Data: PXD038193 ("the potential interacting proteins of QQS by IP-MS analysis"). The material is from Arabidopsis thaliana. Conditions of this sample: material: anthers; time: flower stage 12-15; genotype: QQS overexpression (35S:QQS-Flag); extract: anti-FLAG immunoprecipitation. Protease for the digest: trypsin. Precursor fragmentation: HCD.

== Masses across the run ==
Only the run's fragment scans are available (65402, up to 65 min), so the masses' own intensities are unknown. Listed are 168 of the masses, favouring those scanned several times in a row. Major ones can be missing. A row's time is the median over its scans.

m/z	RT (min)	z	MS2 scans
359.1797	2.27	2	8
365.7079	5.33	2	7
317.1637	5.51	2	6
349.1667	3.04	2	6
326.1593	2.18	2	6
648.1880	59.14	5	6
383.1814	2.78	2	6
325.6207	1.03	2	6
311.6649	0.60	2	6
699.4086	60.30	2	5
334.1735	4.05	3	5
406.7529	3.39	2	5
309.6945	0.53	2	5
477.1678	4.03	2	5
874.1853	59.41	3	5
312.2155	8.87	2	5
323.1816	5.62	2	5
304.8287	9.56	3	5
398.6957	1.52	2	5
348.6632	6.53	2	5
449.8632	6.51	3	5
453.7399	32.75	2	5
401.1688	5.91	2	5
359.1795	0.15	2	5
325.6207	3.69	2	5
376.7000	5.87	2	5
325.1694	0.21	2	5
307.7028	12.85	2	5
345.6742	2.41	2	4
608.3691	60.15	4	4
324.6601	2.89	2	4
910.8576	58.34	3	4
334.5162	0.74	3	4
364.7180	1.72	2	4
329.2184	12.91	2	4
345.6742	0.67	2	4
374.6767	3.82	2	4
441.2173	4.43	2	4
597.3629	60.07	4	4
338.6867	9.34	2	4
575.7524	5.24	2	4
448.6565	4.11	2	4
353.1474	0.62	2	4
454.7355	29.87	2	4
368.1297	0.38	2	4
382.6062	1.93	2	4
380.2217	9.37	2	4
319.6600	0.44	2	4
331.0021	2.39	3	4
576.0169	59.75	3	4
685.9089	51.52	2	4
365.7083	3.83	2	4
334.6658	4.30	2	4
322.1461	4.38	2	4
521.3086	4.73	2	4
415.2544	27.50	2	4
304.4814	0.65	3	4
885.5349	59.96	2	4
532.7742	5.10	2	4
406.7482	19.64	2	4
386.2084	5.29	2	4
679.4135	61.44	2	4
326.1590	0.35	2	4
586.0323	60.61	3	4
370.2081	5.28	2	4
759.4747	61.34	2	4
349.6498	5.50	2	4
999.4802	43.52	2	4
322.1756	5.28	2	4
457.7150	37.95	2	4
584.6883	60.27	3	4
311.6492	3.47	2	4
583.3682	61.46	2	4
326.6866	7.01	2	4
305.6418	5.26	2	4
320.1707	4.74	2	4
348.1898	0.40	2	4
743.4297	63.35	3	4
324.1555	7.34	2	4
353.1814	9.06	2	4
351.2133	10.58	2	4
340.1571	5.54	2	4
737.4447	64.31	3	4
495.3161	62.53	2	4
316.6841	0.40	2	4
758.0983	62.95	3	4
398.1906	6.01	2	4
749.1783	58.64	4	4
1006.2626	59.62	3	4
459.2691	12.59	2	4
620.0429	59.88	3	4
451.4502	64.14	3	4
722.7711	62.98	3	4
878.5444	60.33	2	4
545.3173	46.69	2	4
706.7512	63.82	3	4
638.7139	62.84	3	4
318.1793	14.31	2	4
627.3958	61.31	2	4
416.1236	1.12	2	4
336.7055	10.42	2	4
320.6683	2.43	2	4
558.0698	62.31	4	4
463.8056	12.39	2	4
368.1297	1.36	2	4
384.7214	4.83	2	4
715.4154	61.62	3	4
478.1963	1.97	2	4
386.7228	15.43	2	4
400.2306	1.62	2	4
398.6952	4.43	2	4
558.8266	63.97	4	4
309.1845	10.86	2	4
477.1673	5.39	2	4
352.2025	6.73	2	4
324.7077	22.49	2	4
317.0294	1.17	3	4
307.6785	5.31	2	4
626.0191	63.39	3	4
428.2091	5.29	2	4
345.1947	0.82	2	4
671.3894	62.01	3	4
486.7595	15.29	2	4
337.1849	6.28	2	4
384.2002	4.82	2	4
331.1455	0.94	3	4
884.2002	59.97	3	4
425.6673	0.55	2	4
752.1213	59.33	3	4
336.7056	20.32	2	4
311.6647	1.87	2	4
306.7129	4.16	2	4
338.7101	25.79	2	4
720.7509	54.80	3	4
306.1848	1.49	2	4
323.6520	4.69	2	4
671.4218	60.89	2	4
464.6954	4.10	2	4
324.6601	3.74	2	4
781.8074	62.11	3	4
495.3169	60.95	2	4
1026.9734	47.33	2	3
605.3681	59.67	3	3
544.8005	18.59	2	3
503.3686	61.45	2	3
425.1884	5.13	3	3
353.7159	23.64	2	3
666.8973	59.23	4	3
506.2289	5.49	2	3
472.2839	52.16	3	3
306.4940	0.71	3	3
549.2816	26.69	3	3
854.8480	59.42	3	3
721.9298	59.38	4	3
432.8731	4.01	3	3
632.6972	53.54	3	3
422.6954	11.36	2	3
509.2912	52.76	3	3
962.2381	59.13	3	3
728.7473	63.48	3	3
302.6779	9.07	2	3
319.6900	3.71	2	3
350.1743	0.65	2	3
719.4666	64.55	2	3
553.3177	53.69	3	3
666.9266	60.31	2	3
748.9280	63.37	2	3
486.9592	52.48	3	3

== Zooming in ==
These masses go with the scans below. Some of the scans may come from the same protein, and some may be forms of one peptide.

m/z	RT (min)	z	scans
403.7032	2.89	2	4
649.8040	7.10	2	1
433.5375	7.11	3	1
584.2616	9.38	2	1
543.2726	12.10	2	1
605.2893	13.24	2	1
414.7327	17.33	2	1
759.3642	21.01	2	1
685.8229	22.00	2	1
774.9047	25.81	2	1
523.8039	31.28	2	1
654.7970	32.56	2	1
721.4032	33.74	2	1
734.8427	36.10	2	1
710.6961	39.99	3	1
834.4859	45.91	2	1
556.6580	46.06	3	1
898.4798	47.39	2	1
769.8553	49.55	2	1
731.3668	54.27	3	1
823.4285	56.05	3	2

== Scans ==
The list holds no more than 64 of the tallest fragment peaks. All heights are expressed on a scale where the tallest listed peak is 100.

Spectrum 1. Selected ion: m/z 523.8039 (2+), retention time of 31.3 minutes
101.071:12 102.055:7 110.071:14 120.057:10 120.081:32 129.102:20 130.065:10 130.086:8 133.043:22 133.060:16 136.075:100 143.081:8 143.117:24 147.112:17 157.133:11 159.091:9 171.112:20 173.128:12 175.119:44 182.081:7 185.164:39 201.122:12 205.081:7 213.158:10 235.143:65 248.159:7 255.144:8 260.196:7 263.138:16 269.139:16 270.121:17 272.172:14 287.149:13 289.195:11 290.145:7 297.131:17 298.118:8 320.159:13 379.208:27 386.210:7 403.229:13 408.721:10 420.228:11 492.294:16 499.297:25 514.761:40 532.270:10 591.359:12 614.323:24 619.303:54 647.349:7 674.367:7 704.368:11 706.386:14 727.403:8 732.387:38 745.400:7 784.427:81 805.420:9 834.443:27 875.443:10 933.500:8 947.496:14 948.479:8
Fragment annotation:
* 175.119 = y1 +R
* 591.359 = y5
* 706.386 = y6 +D
* 834.443 = y7 +Q
* 213.158 = b2 +IV
* 408.721 = y7-18(2+)
* 185.164 = a2
* 101.071 = Imm-Q
* 120.081 = Imm-F
Top candidate: IVQDGLVFR (very strong, 99%)
Protein: Palmitoyl-acyl carrier protein thioesterase, chloroplastic (FATB, Q9SJE2)

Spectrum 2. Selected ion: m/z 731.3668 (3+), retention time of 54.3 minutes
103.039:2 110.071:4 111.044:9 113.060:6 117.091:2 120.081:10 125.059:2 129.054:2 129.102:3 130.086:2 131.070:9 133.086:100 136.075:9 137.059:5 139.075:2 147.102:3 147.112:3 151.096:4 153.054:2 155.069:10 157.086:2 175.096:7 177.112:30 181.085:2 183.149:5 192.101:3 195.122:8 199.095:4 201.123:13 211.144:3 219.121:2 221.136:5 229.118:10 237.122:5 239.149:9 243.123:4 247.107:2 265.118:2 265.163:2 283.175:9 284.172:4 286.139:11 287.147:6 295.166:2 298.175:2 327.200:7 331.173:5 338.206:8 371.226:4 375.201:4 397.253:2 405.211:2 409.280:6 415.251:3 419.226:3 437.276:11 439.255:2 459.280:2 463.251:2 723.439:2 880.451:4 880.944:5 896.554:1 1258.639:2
Fragment annotation:
* 147.112 = y1 +K
* 284.172 = y2 +H
* 397.253 = y3 +L
* 1258.639 = y10
* 880.451 = y15(2+)
* 229.118 = b2 +DL
* 286.139 = b3 +G
* 129.102 = y1-18
* 130.086 = y1-17
* 201.123 = a2
* 110.071 = Imm-H
* 120.081 = Imm-F
Top candidate: DLGFPLSGFTC[Carbamidomethyl]DQMLLLHK (strong, 90%)
Protein: Pentatricopeptide repeat-containing protein At1g80270, mitochondrial (At1g80270, Q9C977)

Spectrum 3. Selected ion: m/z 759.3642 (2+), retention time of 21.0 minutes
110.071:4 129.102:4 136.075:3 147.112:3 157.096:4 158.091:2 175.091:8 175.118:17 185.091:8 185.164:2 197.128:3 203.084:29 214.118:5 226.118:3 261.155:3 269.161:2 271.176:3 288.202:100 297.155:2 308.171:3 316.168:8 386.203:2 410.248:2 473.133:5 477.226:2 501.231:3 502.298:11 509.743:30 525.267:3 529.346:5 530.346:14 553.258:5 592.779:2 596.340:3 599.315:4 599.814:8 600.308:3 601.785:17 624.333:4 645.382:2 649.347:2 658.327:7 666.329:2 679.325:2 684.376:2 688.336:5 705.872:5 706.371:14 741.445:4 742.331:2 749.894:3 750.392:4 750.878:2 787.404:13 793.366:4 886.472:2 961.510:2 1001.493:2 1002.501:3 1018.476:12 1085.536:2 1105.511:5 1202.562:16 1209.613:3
Fragment annotation:
* 147.112 = y1 +K
* 261.155 = y3 +GG
* 477.226 = y5 +SE
* 679.325 = y7 +TT
* 793.366 = y8 +N
* 1018.476 = y10 +PQ
* 509.743 = y10(2+)
* 1105.511 = y11 +S
* 553.258 = y11(2+)
* 1202.562 = y12 +P
* 601.785 = y12(2+)
* 658.327 = y13(2+) +L
* 203.084 = b2 +MA
* 316.168 = b3 +L
* 129.102 = y1-18
* 501.231 = y10-17(2+)
* 592.779 = y12-18(2+)
* 175.091 = a2
Top candidate: MALPSPQNTTSEGGK (very strong, 99%)
Protein: Zinc finger BED domain-containing protein DAYSLEEPER (HAT, Q9M2N5)

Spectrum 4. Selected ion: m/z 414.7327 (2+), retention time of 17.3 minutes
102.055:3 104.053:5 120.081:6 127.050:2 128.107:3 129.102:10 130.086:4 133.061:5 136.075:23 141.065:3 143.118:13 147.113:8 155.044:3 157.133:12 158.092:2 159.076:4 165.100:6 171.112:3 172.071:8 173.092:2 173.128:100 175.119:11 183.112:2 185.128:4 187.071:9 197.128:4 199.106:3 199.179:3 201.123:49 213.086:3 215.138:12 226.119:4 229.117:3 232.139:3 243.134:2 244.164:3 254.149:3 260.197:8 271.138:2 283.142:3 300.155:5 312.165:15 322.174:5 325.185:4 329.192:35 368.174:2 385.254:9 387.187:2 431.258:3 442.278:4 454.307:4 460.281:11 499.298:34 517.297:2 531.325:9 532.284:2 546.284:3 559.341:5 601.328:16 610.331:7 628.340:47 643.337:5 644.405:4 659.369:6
Fragment annotation:
* 175.119 = y1 +R
* 232.139 = y2 +G
* 329.192 = y3 +P
* 442.278 = y4 +I
* 499.298 = y5 +G
* 628.340 = y6 +E
* 201.123 = b2 +SL
* 387.187 = b4 +EG
* 158.092 = y1-17
* 312.165 = y3-17
* 610.331 = y6-18
* 183.112 = b2-18
* 173.128 = a2
* 143.118 = int. GI-28
* 159.076 = int. EG-28
* 171.112 = int. GI
* 187.071 = int. EG
* 215.138 = int. LE-28
* 243.134 = int. LE
* 300.155 = int. LEG
* 325.185 = int. GIPG
* 102.055 = Imm-E
Top candidate: SLEGIPGR (very strong, 99%)
Protein: Zinc finger BED domain-containing protein DAYSLEEPER (HAT, Q9M2N5)

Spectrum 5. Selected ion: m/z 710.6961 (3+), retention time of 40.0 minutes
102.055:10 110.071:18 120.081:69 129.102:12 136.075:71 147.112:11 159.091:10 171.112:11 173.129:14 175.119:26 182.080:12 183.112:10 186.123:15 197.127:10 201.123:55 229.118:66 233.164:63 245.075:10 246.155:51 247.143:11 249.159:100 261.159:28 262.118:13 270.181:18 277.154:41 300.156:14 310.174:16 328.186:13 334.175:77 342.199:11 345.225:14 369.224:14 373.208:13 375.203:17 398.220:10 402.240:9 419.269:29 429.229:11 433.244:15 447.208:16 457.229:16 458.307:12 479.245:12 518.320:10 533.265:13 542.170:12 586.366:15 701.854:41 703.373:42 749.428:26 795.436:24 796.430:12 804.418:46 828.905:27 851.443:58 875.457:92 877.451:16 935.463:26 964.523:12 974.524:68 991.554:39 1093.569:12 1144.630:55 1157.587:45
Fragment annotation:
* 175.119 = y1 +R
* 402.240 = y3 +NI
* 1157.587 = y11
* 828.905 = y15(2+)
* 935.463 = y17(2+) +NV
* 261.159 = b2 +LF
* 375.203 = b3 +N
* 233.164 = a2
* 102.055 = Imm-E
* 110.071 = Imm-H
* 120.081 = Imm-F
Top candidate: LFNVTFNHPASNSAVENIR (moderate, 65%)
Protein: Zinc finger BED domain-containing protein DAYSLEEPER (HAT, Q9M2N5), if the peptide is right

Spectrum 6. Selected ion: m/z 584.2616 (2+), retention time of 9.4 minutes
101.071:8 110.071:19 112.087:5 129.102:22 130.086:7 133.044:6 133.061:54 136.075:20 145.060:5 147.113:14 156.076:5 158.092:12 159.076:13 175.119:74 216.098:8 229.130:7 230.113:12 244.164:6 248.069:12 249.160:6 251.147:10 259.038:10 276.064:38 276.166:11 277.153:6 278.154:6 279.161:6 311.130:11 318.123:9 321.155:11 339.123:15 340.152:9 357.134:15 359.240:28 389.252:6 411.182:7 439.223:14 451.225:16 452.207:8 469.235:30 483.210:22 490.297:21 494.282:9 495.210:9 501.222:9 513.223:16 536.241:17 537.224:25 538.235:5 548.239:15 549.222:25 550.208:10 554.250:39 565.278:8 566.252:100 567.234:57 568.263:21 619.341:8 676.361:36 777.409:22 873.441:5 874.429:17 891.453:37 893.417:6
Fragment annotation:
* 175.119 = y1 +R
* 276.166 = y2 +T
* 389.252 = y3 +L
* 490.297 = y4 +T
* 619.341 = y5 +E
* 676.361 = y6 +G
* 777.409 = y7 +T
* 891.453 = y8 +N
* 276.064 = b2 +DC[Carbamidomethyl]
* 158.092 = y1-17
* 873.441 = y8-18
* 874.429 = y8-17
* 248.069 = a2
* 112.087 = Imm-R-17
* 133.044 = Imm-C(cam)
Top candidate: DC[Carbamidomethyl]NTGETLTR picked at isotope +1 (very strong, 99%)
Protein: Palmitoyl-acyl carrier protein thioesterase, chloroplastic (FATB, Q9SJE2)

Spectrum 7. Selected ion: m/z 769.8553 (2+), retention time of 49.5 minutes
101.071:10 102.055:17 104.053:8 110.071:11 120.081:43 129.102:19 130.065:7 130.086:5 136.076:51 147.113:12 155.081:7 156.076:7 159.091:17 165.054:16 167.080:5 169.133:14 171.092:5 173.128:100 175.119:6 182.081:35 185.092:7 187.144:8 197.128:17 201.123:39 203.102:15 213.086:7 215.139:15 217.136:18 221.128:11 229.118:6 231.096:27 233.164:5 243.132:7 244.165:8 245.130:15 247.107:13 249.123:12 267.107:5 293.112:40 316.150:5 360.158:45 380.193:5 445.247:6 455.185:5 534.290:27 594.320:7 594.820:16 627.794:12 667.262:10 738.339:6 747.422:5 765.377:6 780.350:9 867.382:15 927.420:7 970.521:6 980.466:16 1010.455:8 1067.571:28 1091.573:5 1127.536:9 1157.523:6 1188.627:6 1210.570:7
Fragment annotation:
* 182.081 = y1 +Y
* 201.123 = b2 +TV
* 316.150 = b3 +D
* 738.339 = b7
* 867.382 = b8 +E
* 980.466 = b9 +L
* 1127.536 = b10 +F
* 293.112 = y2-18
* 1210.570 = b11-18
* 173.128 = a2
* 203.102 = int. TE-28
* 213.086 = int. TE-18
* 215.139 = int. EL-28
* 221.128 = int. FT-28
* 231.096 = int. TE
* 243.132 = int. EL
* 249.123 = int. FT
* 267.107 = int. HE
* 380.193 = int. IHE
* 102.055 = Imm-E
* 110.071 = Imm-H
* 120.081 = Imm-F
* 136.076 = Imm-Y
Top candidate: TVDDGIHELFTEY (very strong, 99%)
Protein: Zinc finger BED domain-containing protein DAYSLEEPER (HAT, Q9M2N5)

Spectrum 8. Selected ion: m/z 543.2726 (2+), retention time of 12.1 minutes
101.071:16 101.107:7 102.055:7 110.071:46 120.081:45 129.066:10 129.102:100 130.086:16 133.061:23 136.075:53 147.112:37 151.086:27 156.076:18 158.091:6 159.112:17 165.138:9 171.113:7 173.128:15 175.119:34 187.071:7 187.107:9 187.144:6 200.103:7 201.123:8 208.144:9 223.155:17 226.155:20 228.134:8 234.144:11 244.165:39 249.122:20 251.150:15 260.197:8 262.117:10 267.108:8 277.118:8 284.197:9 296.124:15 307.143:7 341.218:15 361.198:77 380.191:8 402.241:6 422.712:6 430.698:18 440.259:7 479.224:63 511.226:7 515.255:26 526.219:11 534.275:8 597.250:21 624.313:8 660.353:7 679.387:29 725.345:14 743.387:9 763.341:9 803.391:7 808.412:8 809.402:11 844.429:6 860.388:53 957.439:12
Fragment annotation:
* 175.119 = y1 +R
* 361.198 = y2 +W
* 763.341 = y6
* 860.388 = y7 +P
* 430.698 = y7(2+)
* 957.439 = y8 +P
* 479.224 = y8(2+)
* 226.155 = b2 +KP
* 725.345 = b7
* 158.091 = y1-17
* 208.144 = b2-18
* 101.107 = a1
* 597.250 = int. PPSAED
* 102.055 = Imm-E
Top candidate: KPPSAEDWR (very strong, 98%)
Protein: Zinc finger BED domain-containing protein DAYSLEEPER (HAT, Q9M2N5)

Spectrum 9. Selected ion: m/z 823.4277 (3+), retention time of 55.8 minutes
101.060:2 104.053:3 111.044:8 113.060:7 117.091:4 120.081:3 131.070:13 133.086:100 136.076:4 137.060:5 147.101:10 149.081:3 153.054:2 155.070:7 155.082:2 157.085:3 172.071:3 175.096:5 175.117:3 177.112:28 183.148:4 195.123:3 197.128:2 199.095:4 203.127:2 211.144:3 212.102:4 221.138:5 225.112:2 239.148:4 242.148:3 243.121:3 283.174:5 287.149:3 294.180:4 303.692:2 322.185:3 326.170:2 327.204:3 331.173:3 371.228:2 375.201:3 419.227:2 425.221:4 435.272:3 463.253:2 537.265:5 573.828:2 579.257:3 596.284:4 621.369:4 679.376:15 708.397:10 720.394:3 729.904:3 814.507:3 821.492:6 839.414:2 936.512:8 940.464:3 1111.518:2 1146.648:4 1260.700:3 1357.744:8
Fragment annotation:
* 175.117 = y1 +R
* 322.185 = y2 +F
* 435.272 = y3 +L
* 621.369 = y5 +SV
* 708.397 = y6 +S
* 821.492 = y7 +L
* 936.512 = y8 +D
* 1146.648 = y10 +PL
* 573.828 = y10(2+)
* 1260.700 = y12 +GG
* 1357.744 = y13 +P
* 679.376 = y13(2+)
* 729.904 = y14(2+) +T
* 172.071 = b2 +GN
* 596.284 = b6
* 1111.518 = b11
* 579.257 = b6-17
* 212.102 = int. PGG
* 294.180 = int. PPV
* 326.170 = int. PLD
* 425.221 = int. PPVM
* 537.265 = int. PGGPLD
* 104.053 = Imm-M
* 120.081 = Imm-F
Top candidate: GNPPVMPSVMTPGGPLDLSSVLFR (very strong, 99%)
Protein: ATP-dependent Clp protease proteolytic subunit 6, chloroplastic (CLPP6, Q9SAA2)

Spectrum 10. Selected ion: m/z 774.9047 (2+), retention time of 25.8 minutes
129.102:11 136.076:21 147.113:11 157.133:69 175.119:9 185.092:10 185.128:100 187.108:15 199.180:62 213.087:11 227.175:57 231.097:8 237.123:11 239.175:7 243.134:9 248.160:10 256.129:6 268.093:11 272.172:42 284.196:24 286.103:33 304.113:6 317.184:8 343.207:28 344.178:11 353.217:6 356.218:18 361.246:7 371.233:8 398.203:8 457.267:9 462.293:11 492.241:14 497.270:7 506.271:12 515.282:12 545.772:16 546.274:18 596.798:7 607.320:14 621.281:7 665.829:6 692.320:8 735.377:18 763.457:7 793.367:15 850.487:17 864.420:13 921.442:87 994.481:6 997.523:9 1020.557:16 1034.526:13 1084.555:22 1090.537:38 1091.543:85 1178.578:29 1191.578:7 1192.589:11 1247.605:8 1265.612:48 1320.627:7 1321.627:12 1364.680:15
Fragment annotation:
* 175.119 = y1 +R
* 272.172 = y2 +P
* 343.207 = y3 +A
* 506.271 = y4 +Y
* 607.320 = y5 +T
* 735.377 = y6 +Q
* 864.420 = y7 +E
* 921.442 = y8 +G
* 1034.526 = y9 +I
* 1091.543 = y10 +G
* 546.274 = y10(2+)
* 1178.578 = y11 +S
* 1265.612 = y12 +S
* 1364.680 = y13 +V
* 185.128 = b2 +AI
* 284.196 = b3 +V
* 371.233 = b4 +S
* 515.282 = b6 +SG
* 1247.605 = y12-18
* 353.217 = b4-18
* 497.270 = b6-18
* 157.133 = a2
* 187.108 = int. VS
* 136.076 = Imm-Y
Top candidate: AIVSSGIGEQTYAPR (very strong, 99%)
Protein: 3-ketoacyl-CoA synthase 12 (KCS12, Q9SIB2) (or a close relative)
Probable co-eluting peptide: ILETPSLTAEGSSGGK, charge 2, m/z 773.91; its peaks: y1 147.113, b2 227.175, b3 356.218, b4 457.267, y6 492.241, y7 621.281, y8 692.320, y9 793.367, y12 1090.537, y13 1191.578, y14 1320.627

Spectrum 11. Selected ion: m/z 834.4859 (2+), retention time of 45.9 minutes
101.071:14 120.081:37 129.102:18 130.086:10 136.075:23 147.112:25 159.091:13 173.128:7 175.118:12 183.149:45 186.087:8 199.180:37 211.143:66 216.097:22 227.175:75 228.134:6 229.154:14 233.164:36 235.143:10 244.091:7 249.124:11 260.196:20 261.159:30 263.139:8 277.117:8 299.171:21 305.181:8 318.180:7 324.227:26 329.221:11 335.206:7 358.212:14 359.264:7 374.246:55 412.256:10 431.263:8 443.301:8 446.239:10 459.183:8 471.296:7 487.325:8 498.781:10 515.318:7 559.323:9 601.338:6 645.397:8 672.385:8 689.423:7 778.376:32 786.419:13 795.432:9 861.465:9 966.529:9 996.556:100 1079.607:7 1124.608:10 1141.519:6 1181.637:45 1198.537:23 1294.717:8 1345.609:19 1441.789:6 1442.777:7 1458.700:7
Fragment annotation:
* 175.118 = y1 +R
* 601.338 = y5
* 786.419 = y7 +NA
* 996.556 = y9 +PI
* 498.781 = y9(2+)
* 1124.608 = y10 +Q
* 1181.637 = y11 +G
* 1294.717 = y12 +I
* 1441.789 = y13 +F
* 227.175 = b2 +II
* 374.246 = b3 +F
* 487.325 = b4 +I
* 199.180 = a2
* 299.171 = int. IGQ
* 318.180 = int. FIG
* 431.263 = int. IFIG
* 446.239 = int. FIGQ
* 101.071 = Imm-Q
* 120.081 = Imm-F
Top candidate: IIFIGQPINAQVAQR (very strong, 99%)
Protein: ATP-dependent Clp protease proteolytic subunit 6, chloroplastic (CLPP6, Q9SAA2)
Probable co-eluting peptide: NTNEMLNYGLTIASK, charge 2, m/z 834.92; its peaks: y1 147.112, b2 216.097, y3 305.181, b4 459.183, y9 966.529, y10 1079.607

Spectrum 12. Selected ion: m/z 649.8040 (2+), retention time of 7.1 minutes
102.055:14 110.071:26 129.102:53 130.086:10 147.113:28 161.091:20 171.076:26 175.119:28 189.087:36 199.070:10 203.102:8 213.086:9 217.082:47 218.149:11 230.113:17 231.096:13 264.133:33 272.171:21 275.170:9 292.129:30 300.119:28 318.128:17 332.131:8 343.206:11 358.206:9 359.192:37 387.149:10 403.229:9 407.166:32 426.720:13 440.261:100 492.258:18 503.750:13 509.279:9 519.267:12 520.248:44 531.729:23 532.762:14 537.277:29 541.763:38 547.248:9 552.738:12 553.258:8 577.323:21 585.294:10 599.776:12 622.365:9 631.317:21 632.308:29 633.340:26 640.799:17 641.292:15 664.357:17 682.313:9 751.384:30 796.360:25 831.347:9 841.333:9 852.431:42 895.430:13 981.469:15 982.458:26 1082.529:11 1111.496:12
Fragment annotation:
* 175.119 = y1 +R
* 272.171 = y2 +P
* 343.206 = y3 +A
* 440.261 = y4 +P
* 577.323 = y5 +H
* 664.357 = y6 +S
* 751.384 = y7 +S
* 852.431 = y8 +T
* 426.720 = y8(2+)
* 981.469 = y9 +E
* 1082.529 = y10 +T
* 541.763 = y10(2+)
* 217.082 = b2 +TD
* 318.128 = b3 +T
* 532.762 = y10-18(2+)
* 199.070 = b2-18
* 300.119 = b3-18
* 841.333 = b8-18
* 189.087 = a2
* 640.799 = parent-18(2+)
* 641.292 = parent-17(2+)
* 203.102 = int. TE-28
* 213.086 = int. TE-18
* 231.096 = int. TE
* 102.055 = Imm-E
* 110.071 = Imm-H
Top candidate: TDTETSSHPAPR (very strong, 99%)
Protein: Palmitoyl-acyl carrier protein thioesterase, chloroplastic (FATB, Q9SJE2)

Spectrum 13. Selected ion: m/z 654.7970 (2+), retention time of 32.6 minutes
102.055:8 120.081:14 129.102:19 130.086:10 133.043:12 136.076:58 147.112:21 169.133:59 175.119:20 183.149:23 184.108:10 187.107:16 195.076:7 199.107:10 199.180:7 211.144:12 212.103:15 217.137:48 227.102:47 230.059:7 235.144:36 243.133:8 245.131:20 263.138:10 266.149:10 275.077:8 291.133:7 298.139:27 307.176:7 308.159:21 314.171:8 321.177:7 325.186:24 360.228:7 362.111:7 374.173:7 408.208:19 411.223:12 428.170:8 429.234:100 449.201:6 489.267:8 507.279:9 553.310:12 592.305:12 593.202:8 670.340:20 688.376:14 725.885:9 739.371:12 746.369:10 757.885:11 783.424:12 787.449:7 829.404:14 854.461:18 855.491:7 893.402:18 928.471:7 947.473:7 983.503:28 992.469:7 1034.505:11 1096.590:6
Fragment annotation:
* 175.119 = y1 +R
* 688.376 = y5
* 787.449 = y6 +V
* 947.473 = y7 +C[Carbamidomethyl]
* 1034.505 = y8 +S
* 275.077 = b2 +C[Carbamidomethyl]N
* 362.111 = b3 +S
* 133.043 = a1
* 102.055 = Imm-E
Top candidate: C[Carbamidomethyl]NSC[Carbamidomethyl]VWEVVR (strong, 90%)
Protein: 3-ketoacyl-CoA synthase 12 (KCS12, Q9SIB2) (or a close relative)
Probable co-eluting peptide: NPIEAIYVSSSK, charge 2, m/z 654.35; its peaks: y1 147.112, b2 212.103, y3 321.177, b3 325.186, y4 408.208, y5 507.279, y6 670.340, y7 783.424, y8 854.461, y9 983.503, y10 1096.590

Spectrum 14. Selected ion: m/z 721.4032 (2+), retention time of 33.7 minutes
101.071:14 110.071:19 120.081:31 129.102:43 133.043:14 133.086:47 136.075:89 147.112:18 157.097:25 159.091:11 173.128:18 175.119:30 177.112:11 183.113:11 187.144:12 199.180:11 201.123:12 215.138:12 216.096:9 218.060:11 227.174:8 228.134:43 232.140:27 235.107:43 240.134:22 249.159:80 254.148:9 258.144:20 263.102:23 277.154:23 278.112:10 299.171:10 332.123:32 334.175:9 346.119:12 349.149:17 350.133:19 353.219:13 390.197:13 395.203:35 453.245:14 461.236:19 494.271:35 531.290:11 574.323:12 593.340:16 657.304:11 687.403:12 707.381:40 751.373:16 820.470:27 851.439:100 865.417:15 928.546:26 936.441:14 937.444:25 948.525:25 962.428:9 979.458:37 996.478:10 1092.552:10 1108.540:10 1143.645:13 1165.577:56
Fragment annotation:
* 147.112 = y1 +K
* 390.197 = y4 +GGE
* 461.236 = y5 +A
* 574.323 = y6 +L
* 687.403 = y7 +L
* 928.546 = y10 +GAL
* 1143.645 = y12 +SQ
* 157.097 = b2 +GV
* 228.134 = b3 +A
* 299.171 = b4 +A
* 258.144 = y2-18
* 129.102 = a2
* 101.071 = Imm-Q
Top candidate: GVAASQGALLLAGGEK (very strong, 99%)
Protein: ATP-dependent Clp protease proteolytic subunit 6, chloroplastic (CLPP6, Q9SAA2)

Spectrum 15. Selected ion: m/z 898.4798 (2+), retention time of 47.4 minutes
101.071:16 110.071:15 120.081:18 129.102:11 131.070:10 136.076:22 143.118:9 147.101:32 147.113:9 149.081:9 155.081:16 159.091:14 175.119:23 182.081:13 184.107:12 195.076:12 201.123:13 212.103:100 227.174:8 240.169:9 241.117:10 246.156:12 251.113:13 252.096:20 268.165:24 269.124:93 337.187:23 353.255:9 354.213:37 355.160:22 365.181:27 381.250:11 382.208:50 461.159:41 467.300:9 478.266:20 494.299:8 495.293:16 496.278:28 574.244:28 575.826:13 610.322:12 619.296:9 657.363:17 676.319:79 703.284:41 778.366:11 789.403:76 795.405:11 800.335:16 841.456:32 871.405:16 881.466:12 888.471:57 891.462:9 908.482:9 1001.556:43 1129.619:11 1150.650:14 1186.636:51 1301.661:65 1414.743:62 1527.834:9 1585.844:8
Fragment annotation:
* 175.119 = y1 +R
* 246.156 = y2 +A
* 619.296 = y5 +NC[Carbamidomethyl]V
* 676.319 = y6 +G
* 789.403 = y7 +I
* 888.471 = y8 +V
* 1001.556 = y9 +L
* 1129.619 = y10 +Q
* 1186.636 = y11 +G
* 1301.661 = y12 +D
* 1414.743 = y13 +L
* 1527.834 = y14 +I
* 841.456 = y16(2+) +PG
* 212.103 = b2 +NP
* 269.124 = b3 +G
* 382.208 = b4 +I
* 495.293 = b5 +L
* 610.322 = b6 +D
* 795.405 = b8 +GQ
* 908.482 = b9 +L
* 195.076 = b2-17
* 251.113 = b3-18
* 252.096 = b3-17
* 365.181 = b4-17
* 478.266 = b5-17
* 778.366 = b8-17
* 891.462 = b9-17
* 184.107 = a2
* 354.213 = a4
* 467.300 = a5
* 155.081 = int. PG
* 227.174 = int. IL
* 268.165 = int. PGI
* 381.250 = int. PGIL
* 496.278 = int. PGILD
* 101.071 = Imm-Q
Top candidate: NPGILDGQLVIGNC[Carbamidomethyl]VAR (very strong, 99%)
Protein: Zinc finger BED domain-containing protein DAYSLEEPER (HAT, Q9M2N5)

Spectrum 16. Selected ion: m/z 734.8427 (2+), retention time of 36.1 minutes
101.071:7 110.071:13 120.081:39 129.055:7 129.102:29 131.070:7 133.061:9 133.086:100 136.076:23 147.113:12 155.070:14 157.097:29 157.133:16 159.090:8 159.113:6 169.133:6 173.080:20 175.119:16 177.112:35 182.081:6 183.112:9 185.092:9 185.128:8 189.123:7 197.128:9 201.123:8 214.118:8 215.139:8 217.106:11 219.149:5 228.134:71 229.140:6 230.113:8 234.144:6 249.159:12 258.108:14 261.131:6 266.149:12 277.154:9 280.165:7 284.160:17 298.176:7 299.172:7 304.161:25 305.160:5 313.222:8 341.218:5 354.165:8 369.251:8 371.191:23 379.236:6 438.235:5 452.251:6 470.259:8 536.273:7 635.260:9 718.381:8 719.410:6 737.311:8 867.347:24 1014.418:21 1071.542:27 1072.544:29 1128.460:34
Fragment annotation:
* 175.119 = y1 +R
* 304.161 = y2 +E
* 635.260 = y5 +SED
* 867.347 = y7 +MT
* 1014.418 = y8 +F
* 1128.460 = y9 +N
* 157.097 = b2 +GV
* 228.134 = b3 +A
* 341.218 = b4 +I
* 438.235 = b5-17
* 129.102 = a2
* 313.222 = a4
* 299.172 = int. AIN
* 120.081 = Imm-F
Top candidate: GVAINFMTSEDER (very strong, 99%)
Protein: Eukaryotic initiation factor 4A-3 (TIF4A-3, Q9CAI7)

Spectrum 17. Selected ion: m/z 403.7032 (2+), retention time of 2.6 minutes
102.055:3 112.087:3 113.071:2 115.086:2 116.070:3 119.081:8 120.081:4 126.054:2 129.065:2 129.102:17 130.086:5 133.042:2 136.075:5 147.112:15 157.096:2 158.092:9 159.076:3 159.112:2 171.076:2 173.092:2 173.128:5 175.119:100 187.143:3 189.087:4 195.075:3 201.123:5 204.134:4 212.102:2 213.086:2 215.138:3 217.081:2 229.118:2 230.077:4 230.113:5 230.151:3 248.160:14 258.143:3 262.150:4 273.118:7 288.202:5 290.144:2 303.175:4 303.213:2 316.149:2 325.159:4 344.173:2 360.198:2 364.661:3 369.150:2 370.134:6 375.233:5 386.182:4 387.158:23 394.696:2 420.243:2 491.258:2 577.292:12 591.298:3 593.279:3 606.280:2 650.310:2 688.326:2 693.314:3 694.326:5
Fragment annotation:
* 175.119 = y1 +R
* 262.150 = y2 +S
* 375.233 = y3 +L
* 577.292 = y5 +SD
* 230.113 = b2 +TQ
* 158.092 = y1-17
* 688.326 = y6-17
* 344.173 = y6-18(2+)
* 212.102 = b2-18
* 213.086 = b2-17
* 394.696 = parent-18(2+)
* 316.149 = int. SDL
* 112.087 = Imm-R-17
Top candidate: TQSDLSR (moderate, 65%)
Protein: Zinc finger BED domain-containing protein DAYSLEEPER (HAT, Q9M2N5), if the peptide is right

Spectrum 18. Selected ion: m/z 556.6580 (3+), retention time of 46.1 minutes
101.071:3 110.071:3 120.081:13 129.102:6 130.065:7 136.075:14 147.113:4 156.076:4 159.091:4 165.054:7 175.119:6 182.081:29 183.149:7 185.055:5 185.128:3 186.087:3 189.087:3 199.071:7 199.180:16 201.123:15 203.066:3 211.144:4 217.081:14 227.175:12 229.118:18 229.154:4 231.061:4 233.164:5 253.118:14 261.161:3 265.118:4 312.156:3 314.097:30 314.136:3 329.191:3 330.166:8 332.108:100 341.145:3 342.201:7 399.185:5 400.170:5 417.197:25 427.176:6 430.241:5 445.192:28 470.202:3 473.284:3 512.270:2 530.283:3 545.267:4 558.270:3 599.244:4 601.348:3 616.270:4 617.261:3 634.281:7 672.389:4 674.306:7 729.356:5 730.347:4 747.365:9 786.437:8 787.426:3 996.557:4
Same neutral mass as scan 11, at another charge and at about the same time. Shared peaks include scan 11's b2, y1, y5, y7 and y9.
Fragment annotation:
* 175.119 = y1 +R
* 473.284 = y4 +VAQ
* 601.348 = y5 +Q
* 672.389 = y6 +A
* 786.437 = y7 +N
* 996.557 = y9 +PI
* 227.175 = b2 +II
* 199.180 = a2
* 101.071 = Imm-Q
* 120.081 = Imm-F
Top candidate: IIFIGQPINAQVAQR (strong, 90%)
Protein: ATP-dependent Clp protease proteolytic subunit 6, chloroplastic (CLPP6, Q9SAA2)

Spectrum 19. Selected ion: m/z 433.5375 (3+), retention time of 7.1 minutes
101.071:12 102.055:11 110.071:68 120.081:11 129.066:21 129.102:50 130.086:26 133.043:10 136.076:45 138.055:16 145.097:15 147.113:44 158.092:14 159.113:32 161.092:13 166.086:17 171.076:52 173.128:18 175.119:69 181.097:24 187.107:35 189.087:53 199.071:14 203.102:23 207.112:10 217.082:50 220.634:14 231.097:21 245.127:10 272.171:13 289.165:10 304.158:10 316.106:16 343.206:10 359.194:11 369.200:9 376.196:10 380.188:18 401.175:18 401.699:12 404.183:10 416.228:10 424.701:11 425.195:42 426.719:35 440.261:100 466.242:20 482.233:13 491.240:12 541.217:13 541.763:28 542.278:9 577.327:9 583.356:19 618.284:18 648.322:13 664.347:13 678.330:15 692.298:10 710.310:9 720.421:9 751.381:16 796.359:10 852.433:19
The same neutral mass as scan 12, in a different charge state and at about the same time. Recurring here: that scan's y2, y3, y4, y6, y7, y8, y8(2+) and y10(2+).
Fragment annotation:
* 175.119 = y1 +R
* 272.171 = y2 +P
* 343.206 = y3 +A
* 440.261 = y4 +P
* 220.634 = y4(2+)
* 289.165 = y5(2+) +H
* 664.347 = y6 +S
* 751.381 = y7 +S
* 376.196 = y7(2+)
* 852.433 = y8 +T
* 426.719 = y8(2+)
* 491.240 = y9(2+) +E
* 541.763 = y10(2+) +T
* 217.082 = b2 +TD
* 158.092 = y1-17
* 482.233 = y9-18(2+)
* 199.071 = b2-18
* 189.087 = a2
* 203.102 = int. TE-28
* 231.097 = int. TE
* 102.055 = Imm-E
* 110.071 = Imm-H
Top candidate: TDTETSSHPAPR (very strong, 99%)
Protein: Palmitoyl-acyl carrier protein thioesterase, chloroplastic (FATB, Q9SJE2)

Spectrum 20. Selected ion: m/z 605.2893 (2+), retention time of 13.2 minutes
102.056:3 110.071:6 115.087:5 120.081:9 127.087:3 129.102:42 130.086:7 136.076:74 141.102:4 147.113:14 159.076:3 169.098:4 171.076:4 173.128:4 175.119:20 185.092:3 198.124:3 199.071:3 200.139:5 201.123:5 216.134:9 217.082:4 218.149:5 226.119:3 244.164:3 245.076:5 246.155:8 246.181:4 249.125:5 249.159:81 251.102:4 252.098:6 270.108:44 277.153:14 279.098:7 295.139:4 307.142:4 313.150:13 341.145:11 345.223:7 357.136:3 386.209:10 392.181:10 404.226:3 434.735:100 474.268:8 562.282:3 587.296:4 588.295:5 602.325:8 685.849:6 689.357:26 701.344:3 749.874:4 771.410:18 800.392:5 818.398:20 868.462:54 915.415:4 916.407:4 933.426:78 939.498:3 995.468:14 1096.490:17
Fragment annotation:
* 175.119 = y1 +R
* 246.155 = y2 +A
* 345.223 = y3 +V
* 474.268 = y4 +E
* 602.325 = y5 +Q
* 689.357 = y6 +S
* 818.398 = y7 +E
* 933.426 = y8 +D
* 1096.490 = y9 +Y
* 277.153 = b2 +LY
* 392.181 = b3 +D
* 800.392 = y7-18
* 915.415 = y8-18
* 916.407 = y8-17
* 249.159 = a2
* 199.071 = int. ES-18
* 217.082 = int. ES
* 245.076 = int. DE
* 251.102 = int. YD-28
* 279.098 = int. YD
* 102.056 = Imm-E
* 136.076 = Imm-Y
Top candidate: LYDESQEVAR (very strong, 99%)
Protein: Thioredoxin domain-containing protein (AXX17_At1g22400, A0A178WFY6)

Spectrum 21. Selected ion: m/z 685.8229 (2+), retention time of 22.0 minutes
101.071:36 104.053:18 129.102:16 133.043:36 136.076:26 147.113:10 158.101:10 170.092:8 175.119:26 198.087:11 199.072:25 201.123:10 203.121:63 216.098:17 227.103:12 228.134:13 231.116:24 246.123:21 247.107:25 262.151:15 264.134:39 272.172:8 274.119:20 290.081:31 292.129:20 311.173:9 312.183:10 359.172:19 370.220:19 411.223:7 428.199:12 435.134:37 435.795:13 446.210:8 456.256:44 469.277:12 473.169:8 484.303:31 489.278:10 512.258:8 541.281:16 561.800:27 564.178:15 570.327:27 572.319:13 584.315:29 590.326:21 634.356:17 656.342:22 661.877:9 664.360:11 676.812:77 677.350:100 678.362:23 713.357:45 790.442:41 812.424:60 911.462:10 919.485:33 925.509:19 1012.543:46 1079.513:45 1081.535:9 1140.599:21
Fragment annotation:
* 175.119 = y1 +R
* 262.151 = y2 +S
* 489.278 = y4 +NL
* 590.326 = y5 +T
* 790.442 = y7 +LS
* 919.485 = y8 +E
* 1079.513 = y9 +C[Carbamidomethyl]
* 292.129 = b2 +QY
* 572.319 = y5-18
* 274.119 = b2-18
* 435.134 = b3-17
* 564.178 = b4-17
* 101.071 = a1
* 264.134 = a2
* 676.812 = parent-18(2+)
* 133.043 = Imm-C(cam)
* 136.076 = Imm-Y
Top candidate: QYC[Carbamidomethyl]ELSTNLSR (very strong, 99%)
Protein: Vesicle transport v-SNARE 12 (VTI12, Q9SEL5)

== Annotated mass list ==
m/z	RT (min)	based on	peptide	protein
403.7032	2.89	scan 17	TQSDLSR (uncertain)	HAT, if the peptide is right
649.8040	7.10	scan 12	TDTETSSHPAPR	FATB
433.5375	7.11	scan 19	TDTETSSHPAPR	FATB
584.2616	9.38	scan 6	DC[Carbamidomethyl]NTGETLTR picked at isotope +1	FATB
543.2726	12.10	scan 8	KPPSAEDWR	HAT
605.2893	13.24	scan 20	LYDESQEVAR	Thioredoxin domain-containing protein (A0A178WFY6)
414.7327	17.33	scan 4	SLEGIPGR	HAT
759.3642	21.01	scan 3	MALPSPQNTTSEGGK	HAT
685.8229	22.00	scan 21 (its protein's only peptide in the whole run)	QYC[Carbamidomethyl]ELSTNLSR	VTI12 (rests on one peptide)
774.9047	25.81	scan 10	AIVSSGIGEQTYAPR	KCS12 (or a close relative)
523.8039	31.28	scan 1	IVQDGLVFR	FATB
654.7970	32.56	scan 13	C[Carbamidomethyl]NSC[Carbamidomethyl]VWEVVR	KCS12 (or a close relative)
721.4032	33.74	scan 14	GVAASQGALLLAGGEK	CLPP6
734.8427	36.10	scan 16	GVAINFMTSEDER	TIF4A-3
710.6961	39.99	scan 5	LFNVTFNHPASNSAVENIR (uncertain)	HAT, if the peptide is right
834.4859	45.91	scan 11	IIFIGQPINAQVAQR	CLPP6
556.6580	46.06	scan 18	IIFIGQPINAQVAQR	CLPP6
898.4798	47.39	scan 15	NPGILDGQLVIGNC[Carbamidomethyl]VAR	HAT
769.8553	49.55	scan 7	TVDDGIHELFTEY	HAT
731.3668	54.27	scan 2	DLGFPLSGFTC[Carbamidomethyl]DQMLLLHK	At1g80270
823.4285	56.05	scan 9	GNPPVMPSVMTPGGPLDLSSVLFR	CLPP6

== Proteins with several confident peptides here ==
- Scans 1, 6, 12 and 19: 3 peptides of Palmitoyl-acyl carrier protein thioesterase, chloroplastic (FATB, Q9SJE2). These scans cover residues 72-83, 132-140 and 237-246 of its 412 residues.
- Scans 3, 4, 7, 8 and 15: 5 peptides of Zinc finger BED domain-containing protein DAYSLEEPER (HAT, Q9M2N5). These scans cover residues 225-232, 323-339, 428-436 and 543-570 of its 696 residues. Scans 5 and 17 may belong here too.
- Scans 9, 11, 14 and 18: 3 peptides of ATP-dependent Clp protease proteolytic subunit 6, chloroplastic (CLPP6, Q9SAA2). These scans cover residues 80-103, 106-120 and 171-186 of its 271 residues.
- Scans 10 and 13: 2 peptides of 3-ketoacyl-CoA synthase 12 (KCS12, Q9SIB2). These scans cover residues 73-87 and 417-426 of its 476 residues. Each could also come from a close relative.